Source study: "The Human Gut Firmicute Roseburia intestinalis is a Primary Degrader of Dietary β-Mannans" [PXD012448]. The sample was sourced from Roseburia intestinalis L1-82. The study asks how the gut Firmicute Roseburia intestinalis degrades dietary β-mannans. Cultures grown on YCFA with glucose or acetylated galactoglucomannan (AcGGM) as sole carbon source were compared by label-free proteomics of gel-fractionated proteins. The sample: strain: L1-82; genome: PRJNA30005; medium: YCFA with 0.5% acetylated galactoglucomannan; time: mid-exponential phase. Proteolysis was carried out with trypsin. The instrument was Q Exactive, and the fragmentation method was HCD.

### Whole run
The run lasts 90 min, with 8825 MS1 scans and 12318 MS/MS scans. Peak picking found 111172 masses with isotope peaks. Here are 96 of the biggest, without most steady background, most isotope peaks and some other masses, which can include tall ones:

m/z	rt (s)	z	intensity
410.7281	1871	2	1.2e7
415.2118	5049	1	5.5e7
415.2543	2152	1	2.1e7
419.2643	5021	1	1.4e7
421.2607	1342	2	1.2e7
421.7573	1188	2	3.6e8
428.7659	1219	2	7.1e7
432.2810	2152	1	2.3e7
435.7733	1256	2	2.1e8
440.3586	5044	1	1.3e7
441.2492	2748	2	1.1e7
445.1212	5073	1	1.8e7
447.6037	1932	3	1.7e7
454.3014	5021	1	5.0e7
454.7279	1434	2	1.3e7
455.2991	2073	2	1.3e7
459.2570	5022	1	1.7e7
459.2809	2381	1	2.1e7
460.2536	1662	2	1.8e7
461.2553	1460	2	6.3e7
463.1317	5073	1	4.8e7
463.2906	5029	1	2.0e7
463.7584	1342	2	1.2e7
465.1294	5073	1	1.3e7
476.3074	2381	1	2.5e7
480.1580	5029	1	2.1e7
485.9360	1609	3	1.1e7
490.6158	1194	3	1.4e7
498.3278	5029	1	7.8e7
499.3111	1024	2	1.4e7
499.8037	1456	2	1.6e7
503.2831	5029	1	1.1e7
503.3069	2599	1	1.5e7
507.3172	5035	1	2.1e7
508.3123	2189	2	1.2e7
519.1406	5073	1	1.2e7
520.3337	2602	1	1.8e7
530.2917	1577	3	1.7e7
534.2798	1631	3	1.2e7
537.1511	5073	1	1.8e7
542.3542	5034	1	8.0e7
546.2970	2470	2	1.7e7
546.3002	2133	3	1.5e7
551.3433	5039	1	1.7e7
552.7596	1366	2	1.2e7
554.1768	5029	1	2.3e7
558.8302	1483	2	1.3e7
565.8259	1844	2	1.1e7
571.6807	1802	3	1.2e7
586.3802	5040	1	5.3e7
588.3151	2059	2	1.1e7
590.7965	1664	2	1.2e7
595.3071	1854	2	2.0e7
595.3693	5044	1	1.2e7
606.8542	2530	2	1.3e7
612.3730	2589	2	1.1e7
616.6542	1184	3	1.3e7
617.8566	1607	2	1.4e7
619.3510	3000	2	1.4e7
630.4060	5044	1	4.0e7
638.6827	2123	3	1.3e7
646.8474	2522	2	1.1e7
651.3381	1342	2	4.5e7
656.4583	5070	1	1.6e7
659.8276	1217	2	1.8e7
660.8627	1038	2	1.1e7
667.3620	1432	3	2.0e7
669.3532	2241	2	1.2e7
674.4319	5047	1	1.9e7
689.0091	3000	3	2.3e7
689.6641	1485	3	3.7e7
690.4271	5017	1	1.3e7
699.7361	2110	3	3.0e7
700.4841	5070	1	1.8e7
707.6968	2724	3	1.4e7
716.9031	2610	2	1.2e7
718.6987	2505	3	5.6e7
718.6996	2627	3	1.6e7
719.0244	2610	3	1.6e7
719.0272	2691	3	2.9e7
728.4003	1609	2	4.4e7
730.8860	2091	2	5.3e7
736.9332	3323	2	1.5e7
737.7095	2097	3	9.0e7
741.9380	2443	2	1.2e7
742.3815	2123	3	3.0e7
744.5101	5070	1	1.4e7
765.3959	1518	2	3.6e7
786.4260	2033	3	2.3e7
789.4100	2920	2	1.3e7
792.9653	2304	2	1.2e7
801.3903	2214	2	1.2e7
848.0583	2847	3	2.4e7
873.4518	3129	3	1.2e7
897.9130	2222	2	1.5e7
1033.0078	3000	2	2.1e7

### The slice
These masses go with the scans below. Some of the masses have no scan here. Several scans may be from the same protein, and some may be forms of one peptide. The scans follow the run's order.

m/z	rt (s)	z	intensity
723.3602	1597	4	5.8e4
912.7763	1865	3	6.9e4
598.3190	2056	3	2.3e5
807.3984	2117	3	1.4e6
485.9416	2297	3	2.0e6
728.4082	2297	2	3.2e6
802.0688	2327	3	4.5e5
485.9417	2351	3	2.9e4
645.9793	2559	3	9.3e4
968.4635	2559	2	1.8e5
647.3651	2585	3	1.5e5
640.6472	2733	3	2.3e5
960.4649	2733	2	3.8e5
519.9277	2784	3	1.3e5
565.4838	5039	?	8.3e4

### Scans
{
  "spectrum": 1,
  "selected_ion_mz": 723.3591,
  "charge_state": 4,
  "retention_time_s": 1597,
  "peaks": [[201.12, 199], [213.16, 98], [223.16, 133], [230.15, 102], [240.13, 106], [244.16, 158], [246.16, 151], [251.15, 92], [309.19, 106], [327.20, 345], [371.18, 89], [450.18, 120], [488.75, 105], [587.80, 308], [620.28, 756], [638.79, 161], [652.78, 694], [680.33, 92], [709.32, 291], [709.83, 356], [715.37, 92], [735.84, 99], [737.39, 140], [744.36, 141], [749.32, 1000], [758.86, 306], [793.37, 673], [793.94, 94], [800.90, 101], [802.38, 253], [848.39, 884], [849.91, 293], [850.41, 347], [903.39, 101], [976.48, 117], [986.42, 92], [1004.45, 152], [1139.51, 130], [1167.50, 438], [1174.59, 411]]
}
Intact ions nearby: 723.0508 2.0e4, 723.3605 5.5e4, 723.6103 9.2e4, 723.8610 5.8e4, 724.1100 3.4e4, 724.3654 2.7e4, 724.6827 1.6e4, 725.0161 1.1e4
Matched peaks:
450.18,y3 +C[Carbamidomethyl]DR
620.28,y5 +GI
749.32,y6 +E
848.39,y7 +V
976.48,y8 +K
488.75,y8 2+
1174.59,y10 +PT
587.80,y10 2+
737.39,y13 2+ +VSI
793.94,y14 2+ +I
903.39,b8
1004.45,b9 +T
1167.50,b10 +Y
652.78,b11 2+ +H
709.32,b12 2+ +I
758.86,b13 2+ +V
802.38,b14 2+ +S
986.42,b9-H2O
793.37,b14-H2O 2+
849.91,b15-H2O 2+
850.41,b15-NH3 2+
1139.51,a10
201.12,int(SI)
213.16,int(IV)
223.16,int(HI-CO)
230.15,int(TK)
251.15,int(HI)
309.19,int(PTK-H2O)
327.20,int(PTK)
709.83,b12 2+ 13C
Plausible peptides:
#1 RAC[Carbamidomethyl]LNC[Carbamidomethyl]GATYHIVSIPTKVEGIC[Carbamidomethyl]DR (99%)
From: Adenylate kinase (adk, C7GCY3)

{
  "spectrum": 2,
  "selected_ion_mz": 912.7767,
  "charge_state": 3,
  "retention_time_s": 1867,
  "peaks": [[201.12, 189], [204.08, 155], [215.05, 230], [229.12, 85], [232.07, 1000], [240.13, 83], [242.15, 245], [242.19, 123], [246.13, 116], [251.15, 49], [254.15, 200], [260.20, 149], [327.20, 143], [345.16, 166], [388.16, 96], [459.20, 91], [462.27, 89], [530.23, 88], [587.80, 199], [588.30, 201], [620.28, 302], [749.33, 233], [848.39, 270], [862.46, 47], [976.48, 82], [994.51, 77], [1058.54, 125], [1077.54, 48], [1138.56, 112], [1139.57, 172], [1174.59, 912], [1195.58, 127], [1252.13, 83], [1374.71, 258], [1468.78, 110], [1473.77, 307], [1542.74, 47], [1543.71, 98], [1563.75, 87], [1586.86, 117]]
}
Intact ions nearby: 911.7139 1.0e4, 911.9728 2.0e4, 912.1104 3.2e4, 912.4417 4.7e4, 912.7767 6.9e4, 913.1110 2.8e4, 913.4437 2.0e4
Matched peaks:
620.28,y5
749.33,y6 +E
848.39,y7 +V
976.48,y8 +K
1077.54,y9 +T
1174.59,y10 +P
587.80,y10 2+
1374.71,y12 +SI
1473.77,y13 +V
1586.86,y14 +I
862.46,y15 2+ +H
994.51,y17 2+ +TY
1058.54,y19 2+ +GA
1138.56,y20 2+ +C[Carbamidomethyl]
1195.58,y21 2+ +N
1252.13,y22 2+ +L
232.07,b2 +AC[Carbamidomethyl]
345.16,b3 +L
459.20,b4 +N
1543.71,b14-NH3
204.08,a2
201.12,int(SI)
229.12,int(VE)
251.15,int(HI)
327.20,int(PTK)
388.16,int(C[Carbamidomethyl]LN)
588.30,y10 2+ 13C
Plausible peptides:
#1 AC[Carbamidomethyl]LNC[Carbamidomethyl]GATYHIVSIPTKVEGIC[Carbamidomethyl]DR selected as M+2 (99%)
From: Adenylate kinase (adk, C7GCY3)

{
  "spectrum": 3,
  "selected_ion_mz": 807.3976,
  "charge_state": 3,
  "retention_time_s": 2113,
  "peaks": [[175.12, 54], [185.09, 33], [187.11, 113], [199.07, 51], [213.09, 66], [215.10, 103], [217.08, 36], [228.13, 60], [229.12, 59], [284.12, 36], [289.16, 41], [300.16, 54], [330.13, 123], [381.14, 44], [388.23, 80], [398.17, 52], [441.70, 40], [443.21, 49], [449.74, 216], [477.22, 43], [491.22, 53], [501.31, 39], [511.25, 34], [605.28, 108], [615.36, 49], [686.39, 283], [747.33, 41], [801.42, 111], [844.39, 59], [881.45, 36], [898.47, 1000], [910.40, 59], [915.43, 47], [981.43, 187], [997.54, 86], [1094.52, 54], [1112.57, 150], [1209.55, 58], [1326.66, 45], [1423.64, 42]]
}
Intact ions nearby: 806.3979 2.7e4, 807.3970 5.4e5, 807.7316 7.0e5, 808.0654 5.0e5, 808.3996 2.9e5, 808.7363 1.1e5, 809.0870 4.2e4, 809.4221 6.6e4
Matched peaks:
175.12,y1 +R
289.16,y2 +N
388.23,y3 +V
501.31,y4 +I
615.36,y5 +N
686.39,y6 +A
801.42,y7 +D
898.47,y8 +P
449.74,y8 2+
997.54,y9 +V
1112.57,y10 +D
1326.66,y12 +DV
228.13,b2 +IN
747.33,b6
910.40,b7 +Y
981.43,b8 +A
491.22,b8 2+
1094.52,b9 +I
1209.55,b10 +D
605.28,b10 2+
1423.64,b12 +VD
881.45,y8-NH3
185.09,int(PD-CO)
187.11,int(DV-CO)
213.09,int(PD)
215.10,int(DV)
229.12,int(ID)
284.12,int(PDA)
300.16,int(AID)
330.13,int(DVD)
398.17,int(PDAN)
443.21,int(IDVD)
511.25,int(PDANI)
Plausible peptides:
#1 INEKM[Oxidation]DYAIDVDVPDANIVNR (99%)
From: Adenylate kinase (adk, C7GCY3)

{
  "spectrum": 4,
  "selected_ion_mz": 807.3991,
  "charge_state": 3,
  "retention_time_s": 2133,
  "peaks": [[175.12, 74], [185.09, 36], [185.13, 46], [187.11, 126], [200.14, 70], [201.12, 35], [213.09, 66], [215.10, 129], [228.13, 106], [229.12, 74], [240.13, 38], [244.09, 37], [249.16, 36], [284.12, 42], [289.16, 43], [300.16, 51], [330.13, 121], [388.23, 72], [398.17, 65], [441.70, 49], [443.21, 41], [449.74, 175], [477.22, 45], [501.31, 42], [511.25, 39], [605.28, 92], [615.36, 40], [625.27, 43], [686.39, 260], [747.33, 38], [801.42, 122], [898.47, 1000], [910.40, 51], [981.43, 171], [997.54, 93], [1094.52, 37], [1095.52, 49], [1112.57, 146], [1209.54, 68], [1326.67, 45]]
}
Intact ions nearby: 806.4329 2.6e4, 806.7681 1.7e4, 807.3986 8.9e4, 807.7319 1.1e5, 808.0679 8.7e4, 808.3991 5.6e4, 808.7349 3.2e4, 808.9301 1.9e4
Same precursor as scan 3 and at about the same time. The peaks in common include that scan's y5, y6, y7, y8, y8 2+, y9, y10 and y12.
Matched peaks:
175.12,y1 +R
289.16,y2 +N
388.23,y3 +V
501.31,y4 +I
615.36,y5 +N
686.39,y6 +A
801.42,y7 +D
898.47,y8 +P
449.74,y8 2+
997.54,y9 +V
1112.57,y10 +D
1326.67,y12 +DV
228.13,b2 +IN
747.33,b6
910.40,b7 +Y
981.43,b8 +A
1094.52,b9 +I
1209.54,b10 +D
605.28,b10 2+
200.14,a2
185.09,int(PD-CO)
185.13,int(AI)
187.11,int(DV-CO)
201.12,int(ID-CO)
213.09,int(PD)
215.10,int(DV)
229.12,int(ID)
244.09,int(NE)
284.12,int(PDA)
300.16,int(AID)
330.13,int(DVD)
398.17,int(PDAN)
443.21,int(IDVD)
511.25,int(PDANI)
1095.52,b9 13C
Plausible peptides:
#1 INEKM[Oxidation]DYAIDVDVPDANIVNR (99%)
From: Adenylate kinase (adk, C7GCY3)

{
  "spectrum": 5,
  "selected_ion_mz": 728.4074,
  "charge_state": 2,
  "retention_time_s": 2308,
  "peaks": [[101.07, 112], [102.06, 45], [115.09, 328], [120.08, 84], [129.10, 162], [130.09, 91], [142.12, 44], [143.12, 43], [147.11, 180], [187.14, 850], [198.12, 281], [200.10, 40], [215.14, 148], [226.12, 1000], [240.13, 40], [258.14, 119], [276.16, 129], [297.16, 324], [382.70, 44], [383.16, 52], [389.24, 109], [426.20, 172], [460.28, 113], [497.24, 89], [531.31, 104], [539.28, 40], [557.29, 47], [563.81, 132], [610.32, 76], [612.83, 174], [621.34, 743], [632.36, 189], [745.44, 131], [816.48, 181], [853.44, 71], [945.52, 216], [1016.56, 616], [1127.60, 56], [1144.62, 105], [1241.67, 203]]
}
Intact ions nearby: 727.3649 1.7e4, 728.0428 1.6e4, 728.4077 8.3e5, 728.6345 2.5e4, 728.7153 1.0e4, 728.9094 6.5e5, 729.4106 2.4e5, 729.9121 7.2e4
Matched peaks:
147.11,y1 +K
276.16,y2 +E
389.24,y3 +L
460.28,y4 +A
531.31,y5 +A
632.36,y6 +T
745.44,y7 +L
816.48,y8 +A
945.52,y9 +E
1016.56,y10 +A
1144.62,y11 +Q
1241.67,y12 +P
621.34,y12 2+
215.14,b2 +TI
129.10,y1-H2O
130.09,y1-NH3
258.14,y2-H2O
1127.60,y11-NH3
563.81,y11-H2O 2+
612.83,y12-NH3 2+
187.14,a2
198.12,int(PQ-CO)
200.10,int(QA)
226.12,int(PQ)
297.16,int(PQA)
426.20,int(PQAE)
497.24,int(PQAEA)
610.32,int(PQAEAL)
101.07,imm Q
102.06,imm E
Plausible peptides:
#1 TIPQAEALTAALEK (99%)
From: Adenylate kinase (adk, C7GCY3)

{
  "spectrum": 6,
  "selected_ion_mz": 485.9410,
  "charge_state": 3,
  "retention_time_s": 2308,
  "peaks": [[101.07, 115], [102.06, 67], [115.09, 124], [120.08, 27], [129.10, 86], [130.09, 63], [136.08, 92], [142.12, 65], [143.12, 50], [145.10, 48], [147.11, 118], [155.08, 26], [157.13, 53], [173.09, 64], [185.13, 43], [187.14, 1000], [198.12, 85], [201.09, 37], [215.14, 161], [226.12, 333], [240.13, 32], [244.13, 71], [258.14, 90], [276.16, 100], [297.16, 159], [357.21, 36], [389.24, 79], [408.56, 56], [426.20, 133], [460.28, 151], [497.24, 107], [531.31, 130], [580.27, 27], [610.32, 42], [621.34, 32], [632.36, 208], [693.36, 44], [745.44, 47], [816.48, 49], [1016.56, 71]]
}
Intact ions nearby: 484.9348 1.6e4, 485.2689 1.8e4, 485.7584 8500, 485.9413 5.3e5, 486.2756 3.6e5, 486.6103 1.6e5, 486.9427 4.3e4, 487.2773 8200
The same neutral mass as scan 5, at another charge and at about the same time. Recurring here: that scan's y3, y4, y5, y6, y7, y8, y10 and y12 2+.
Matched peaks:
147.11,y1 +K
276.16,y2 +E
389.24,y3 +L
460.28,y4 +A
531.31,y5 +A
632.36,y6 +T
745.44,y7 +L
816.48,y8 +A
1016.56,y10 +AE
621.34,y12 2+ +PQ
215.14,b2 +TI
129.10,y1-H2O
130.09,y1-NH3
258.14,y2-H2O
693.36,b7-H2O
187.14,a2
145.10,int(TA-CO)
155.08,int(TA-H2O)
157.13,int(AL-CO)
173.09,int(TA)
185.13,int(AL)
198.12,int(PQ-CO)
201.09,int(AE)
226.12,int(PQ)
244.13,int(TAA)
297.16,int(PQA)
357.21,int(ALTA)
426.20,int(PQAE)
497.24,int(PQAEA)
610.32,int(PQAEAL)
101.07,imm Q
102.06,imm E
Plausible peptides:
#1 TIPQAEALTAALEK (99%)
From: Adenylate kinase (adk, C7GCY3)

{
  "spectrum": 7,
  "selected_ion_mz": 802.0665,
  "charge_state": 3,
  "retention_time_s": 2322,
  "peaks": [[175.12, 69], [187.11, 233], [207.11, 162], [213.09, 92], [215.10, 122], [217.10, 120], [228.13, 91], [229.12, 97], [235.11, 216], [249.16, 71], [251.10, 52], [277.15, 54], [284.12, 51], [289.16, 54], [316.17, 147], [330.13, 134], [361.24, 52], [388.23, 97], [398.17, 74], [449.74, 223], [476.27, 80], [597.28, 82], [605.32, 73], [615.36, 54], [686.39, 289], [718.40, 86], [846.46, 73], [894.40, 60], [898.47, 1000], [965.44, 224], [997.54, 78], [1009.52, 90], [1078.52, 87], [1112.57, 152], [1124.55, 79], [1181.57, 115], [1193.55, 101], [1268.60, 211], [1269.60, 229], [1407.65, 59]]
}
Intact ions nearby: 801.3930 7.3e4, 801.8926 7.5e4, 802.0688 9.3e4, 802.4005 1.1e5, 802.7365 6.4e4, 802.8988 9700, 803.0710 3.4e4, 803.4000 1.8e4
Against scan 3, this peptide measures about 15.99 Da lighter. The peaks in common include that scan's y2, y3, y5, y6, y8, y8 2+, y9 and y10. Shifted by that mass, divided by the ion's charge: that scan's b7 to 894.40, b8 to 965.44, b9 to 1078.52, b10 to 1193.55, b10 2+ to 597.28.
Matched peaks:
175.12,y1 +R
289.16,y2 +N
388.23,y3 +V
615.36,y5 +NI
686.39,y6 +A
898.47,y8 +PD
449.74,y8 2+
997.54,y9 +V
1112.57,y10 +D
228.13,b2 +IN
894.40,b7
965.44,b8 +A
1078.52,b9 +I
1193.55,b10 +D
597.28,b10 2+
1407.65,b12 +VD
187.11,int(DV-CO)
207.11,int(YA-CO)
213.09,int(PD)
215.10,int(DV)
229.12,int(ID)
235.11,int(YA)
284.12,int(PDA)
330.13,int(DVD)
398.17,int(PDAN)
Plausible peptides:
#1 INEKMDYAIDVDVPDANIVNR (99%)
From: Adenylate kinase (adk, C7GCY3)

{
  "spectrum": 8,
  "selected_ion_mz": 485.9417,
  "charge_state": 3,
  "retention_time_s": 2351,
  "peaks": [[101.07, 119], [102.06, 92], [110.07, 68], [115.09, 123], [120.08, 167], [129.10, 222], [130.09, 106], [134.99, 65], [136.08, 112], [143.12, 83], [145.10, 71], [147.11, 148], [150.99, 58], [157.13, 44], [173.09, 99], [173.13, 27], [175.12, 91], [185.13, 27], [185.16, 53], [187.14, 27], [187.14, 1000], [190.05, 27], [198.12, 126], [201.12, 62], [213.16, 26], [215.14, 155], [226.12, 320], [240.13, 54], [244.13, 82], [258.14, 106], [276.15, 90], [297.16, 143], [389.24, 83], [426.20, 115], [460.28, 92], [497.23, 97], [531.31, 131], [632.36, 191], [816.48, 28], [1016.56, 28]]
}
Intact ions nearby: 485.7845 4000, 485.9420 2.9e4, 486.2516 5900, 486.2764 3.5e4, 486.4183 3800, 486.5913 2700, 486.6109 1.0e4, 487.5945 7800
The same precursor as scan 6. The peaks in common include scan 6's y1, y2, y3, y4, y5, y6, y8 and y10.
Matched peaks:
147.11,y1 +K
276.15,y2 +E
389.24,y3 +L
460.28,y4 +A
531.31,y5 +A
632.36,y6 +T
816.48,y8 +AL
1016.56,y10 +AE
215.14,b2 +TI
129.10,y1-H2O
130.09,y1-NH3
258.14,y2-H2O
187.14,a2
145.10,int(TA-CO)
157.13,int(AL-CO)
173.09,int(TA)
185.13,int(AL)
198.12,int(PQ-CO)
226.12,int(PQ)
244.13,int(TAA)
297.16,int(PQA)
426.20,int(PQAE)
497.23,int(PQAEA)
101.07,imm Q
102.06,imm E
Plausible peptides:
#1 TIPQAEALTAALEK (99%)
From: Adenylate kinase (adk, C7GCY3)

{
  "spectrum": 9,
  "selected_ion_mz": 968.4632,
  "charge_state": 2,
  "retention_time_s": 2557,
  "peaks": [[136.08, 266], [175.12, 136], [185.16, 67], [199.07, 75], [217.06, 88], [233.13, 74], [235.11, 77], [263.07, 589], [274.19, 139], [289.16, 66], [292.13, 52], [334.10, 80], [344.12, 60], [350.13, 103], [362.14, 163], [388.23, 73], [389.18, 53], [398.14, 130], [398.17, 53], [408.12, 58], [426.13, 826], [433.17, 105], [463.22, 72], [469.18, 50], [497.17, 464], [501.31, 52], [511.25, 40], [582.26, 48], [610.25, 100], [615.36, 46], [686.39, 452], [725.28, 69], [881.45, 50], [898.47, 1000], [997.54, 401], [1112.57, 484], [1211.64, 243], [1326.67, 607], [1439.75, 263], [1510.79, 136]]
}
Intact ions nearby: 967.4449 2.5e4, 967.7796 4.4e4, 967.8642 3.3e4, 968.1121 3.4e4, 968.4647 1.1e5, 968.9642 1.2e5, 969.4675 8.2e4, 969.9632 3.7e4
Compared with scan 3, this peptide measures about 484.26 Da lighter. Recurring here: scan 3's y3, y4, y5, y6, y8, y9, y10 and y12. Shifted by that mass: scan 3's b6 to 263.07 (b2 here), b7 to 426.13 (b3 here), b8 to 497.17 (b4 here), b9 to 610.25 (b5 here), b10 to 725.28 (b6 here).
Matched peaks:
175.12,y1 +R
289.16,y2 +N
388.23,y3 +V
501.31,y4 +I
615.36,y5 +N
686.39,y6 +A
898.47,y8 +PD
997.54,y9 +V
1112.57,y10 +D
1211.64,y11 +V
1326.67,y12 +D
1439.75,y13 +I
1510.79,y14 +A
263.07,b2 +M[Oxidation]D
426.13,b3 +Y
497.17,b4 +A
610.25,b5 +I
725.28,b6 +D
881.45,y8-NH3
199.07,b2-CH4SO
362.14,b3-CH4SO
408.12,b3-H2O
433.17,b4-CH4SO
398.14,a3
469.18,a4
582.26,a5
235.11,int(YA)
350.13,int(DYA)
398.17,int(PDAN)
463.22,int(DYAI)
511.25,int(PDANI)
136.08,imm Y
Plausible peptides:
#1 M[Oxidation]DYAIDVDVPDANIVNR (99%)
From: Adenylate kinase (adk, C7GCY3)

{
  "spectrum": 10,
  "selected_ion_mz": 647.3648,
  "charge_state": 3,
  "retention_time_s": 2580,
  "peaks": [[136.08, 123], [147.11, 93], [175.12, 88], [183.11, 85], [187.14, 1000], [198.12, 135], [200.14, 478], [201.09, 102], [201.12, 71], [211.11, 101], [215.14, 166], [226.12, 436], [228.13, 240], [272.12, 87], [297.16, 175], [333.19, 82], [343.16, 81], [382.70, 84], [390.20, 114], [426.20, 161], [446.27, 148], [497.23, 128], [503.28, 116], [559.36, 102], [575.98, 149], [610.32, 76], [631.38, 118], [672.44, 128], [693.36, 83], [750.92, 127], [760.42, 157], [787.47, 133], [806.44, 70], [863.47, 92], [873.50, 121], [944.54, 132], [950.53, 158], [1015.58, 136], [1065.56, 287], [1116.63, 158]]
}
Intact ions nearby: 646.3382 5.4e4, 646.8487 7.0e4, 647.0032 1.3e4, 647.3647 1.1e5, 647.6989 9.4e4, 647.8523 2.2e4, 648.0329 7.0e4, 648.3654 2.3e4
Against scan 8, the neutral mass is about 484.27 Da heavier. The peaks in common include that scan's b2 and y1. Shifted by that mass: that scan's y2 to 760.42 (y6 here), y3 to 873.50 (y7 here), y4 to 944.54 (y8 here), y5 to 1015.58 (y9 here), y6 to 1116.63 (y10 here).
Matched peaks:
147.11,y1 +K
390.20,y3 +NE
503.28,y4 +I
631.38,y5 +K
760.42,y6 +E
873.50,y7 +L
944.54,y8 +A
1015.58,y9 +A
1116.63,y10 +T
750.92,y14 2+
863.47,y16 2+ +PQ
575.98,y16 3+
215.14,b2 +TI
693.36,b7-H2O
806.44,b8-H2O
187.14,a2
198.12,int(PQ-CO)
200.14,int(IN-CO)
201.09,int(AE)
226.12,int(PQ)
228.13,int(IN)
272.12,int(AEA)
297.16,int(PQA)
426.20,int(PQAE)
497.23,int(PQAEA)
610.32,int(PQAEAL)
Plausible peptides:
#1 TIPQAEALTAALEKINEK (99%)
From: Adenylate kinase (adk, C7GCY3)

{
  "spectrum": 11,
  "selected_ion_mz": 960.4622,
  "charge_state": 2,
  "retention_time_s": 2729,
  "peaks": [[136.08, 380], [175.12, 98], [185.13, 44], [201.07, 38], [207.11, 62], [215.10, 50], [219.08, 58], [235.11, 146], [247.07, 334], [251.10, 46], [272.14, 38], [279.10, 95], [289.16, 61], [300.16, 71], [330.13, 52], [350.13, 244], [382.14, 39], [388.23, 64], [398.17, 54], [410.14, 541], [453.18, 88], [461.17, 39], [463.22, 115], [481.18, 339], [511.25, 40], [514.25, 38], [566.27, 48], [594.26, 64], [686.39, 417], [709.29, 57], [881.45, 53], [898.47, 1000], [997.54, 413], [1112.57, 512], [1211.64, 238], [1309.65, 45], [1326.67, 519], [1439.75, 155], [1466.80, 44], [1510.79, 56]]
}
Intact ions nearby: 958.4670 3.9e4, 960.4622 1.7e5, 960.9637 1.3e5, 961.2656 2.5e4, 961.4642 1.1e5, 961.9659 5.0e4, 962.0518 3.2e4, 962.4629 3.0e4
Compared with scan 9, the neutral mass is about 16.00 Da lighter. Recurring here: scan 9's y6, y8, y9, y10, y11, y12, y13 and y14. Moved by the same mass: scan 9's b2 to 247.07, b3 to 410.14, b4 to 481.18, b5 to 594.26, b6 to 709.29.
Matched peaks:
175.12,y1 +R
289.16,y2 +N
388.23,y3 +V
686.39,y6 +ANI
898.47,y8 +PD
997.54,y9 +V
1112.57,y10 +D
1211.64,y11 +V
1326.67,y12 +D
1439.75,y13 +I
1510.79,y14 +A
247.07,b2 +MD
410.14,b3 +Y
481.18,b4 +A
594.26,b5 +I
709.29,b6 +D
272.14,y2-NH3
881.45,y8-NH3
1309.65,y12-NH3
219.08,a2
382.14,a3
453.18,a4
566.27,a5
185.13,int(AI)
207.11,int(YA-CO)
215.10,int(DV)
235.11,int(YA)
251.10,int(DY-CO)
279.10,int(DY)
300.16,int(AID)
330.13,int(DVD)
350.13,int(DYA)
398.17,int(PDAN)
463.22,int(DYAI)
511.25,int(PDANI)
136.08,imm Y
Plausible peptides:
#1 MDYAIDVDVPDANIVNR (99%)
From: Adenylate kinase (adk, C7GCY3)

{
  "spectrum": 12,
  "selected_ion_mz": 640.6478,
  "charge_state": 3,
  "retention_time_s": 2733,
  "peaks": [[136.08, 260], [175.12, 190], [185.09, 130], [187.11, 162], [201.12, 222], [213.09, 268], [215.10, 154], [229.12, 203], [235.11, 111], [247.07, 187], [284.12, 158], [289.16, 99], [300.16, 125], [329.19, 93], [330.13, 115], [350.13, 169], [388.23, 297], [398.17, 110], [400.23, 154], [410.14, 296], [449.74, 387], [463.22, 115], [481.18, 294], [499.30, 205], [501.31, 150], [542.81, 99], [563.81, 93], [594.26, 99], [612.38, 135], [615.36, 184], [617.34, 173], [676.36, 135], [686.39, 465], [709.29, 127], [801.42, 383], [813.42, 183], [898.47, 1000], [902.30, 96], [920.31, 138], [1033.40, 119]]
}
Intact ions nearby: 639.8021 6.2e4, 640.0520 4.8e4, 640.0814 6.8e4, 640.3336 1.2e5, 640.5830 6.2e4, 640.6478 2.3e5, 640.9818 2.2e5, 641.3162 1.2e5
Same neutral mass as scan 11, in a different charge state and at about the same time. The peaks in common include scan 11's b4, b5, b6, y1, y2, y3, y6 and y8.
Matched peaks:
175.12,y1 +R
289.16,y2 +N
388.23,y3 +V
501.31,y4 +I
615.36,y5 +N
686.39,y6 +A
801.42,y7 +D
898.47,y8 +P
449.74,y8 2+
247.07,b2 +MD
410.14,b3 +Y
481.18,b4 +A
594.26,b5 +I
709.29,b6 +D
185.09,int(PD-CO)
187.11,int(DV-CO)
201.12,int(ID-CO)
213.09,int(PD)
215.10,int(DV)
229.12,int(ID)
235.11,int(YA)
284.12,int(PDA)
300.16,int(AID)
330.13,int(DVD)
350.13,int(DYA)
398.17,int(PDAN)
463.22,int(DYAI)
136.08,imm Y
Plausible peptides:
#1 MDYAIDVDVPDANIVNR (99%)
From: Adenylate kinase (adk, C7GCY3)

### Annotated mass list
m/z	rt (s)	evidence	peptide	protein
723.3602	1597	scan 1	RAC[Carbamidomethyl]LNC[Carbamidomethyl]GATYHIVSIPTKVEGIC[Carbamidomethyl]DR	adk
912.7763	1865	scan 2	AC[Carbamidomethyl]LNC[Carbamidomethyl]GATYHIVSIPTKVEGIC[Carbamidomethyl]DR selected as M+2	adk
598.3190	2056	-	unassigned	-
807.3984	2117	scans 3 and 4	INEKM[Oxidation]DYAIDVDVPDANIVNR	adk
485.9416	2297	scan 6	TIPQAEALTAALEK	adk
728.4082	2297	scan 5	TIPQAEALTAALEK	adk
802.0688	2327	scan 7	INEKMDYAIDVDVPDANIVNR	adk
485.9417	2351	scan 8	TIPQAEALTAALEK	adk
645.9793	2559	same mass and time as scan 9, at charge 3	M[Oxidation]DYAIDVDVPDANIVNR	adk
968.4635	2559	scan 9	M[Oxidation]DYAIDVDVPDANIVNR	adk
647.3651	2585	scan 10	TIPQAEALTAALEKINEK	adk
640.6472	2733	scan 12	MDYAIDVDVPDANIVNR	adk
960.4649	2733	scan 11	MDYAIDVDVPDANIVNR	adk
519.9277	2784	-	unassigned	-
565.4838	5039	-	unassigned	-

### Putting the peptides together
- Scans 1, 2, 3, 4, 5, 6, 7, 8, 9, 10, 11 and 12: 6 peptides of Adenylate kinase (adk, C7GCY3). These scans cover residues 89-123 and 128-152 of its 214 residues.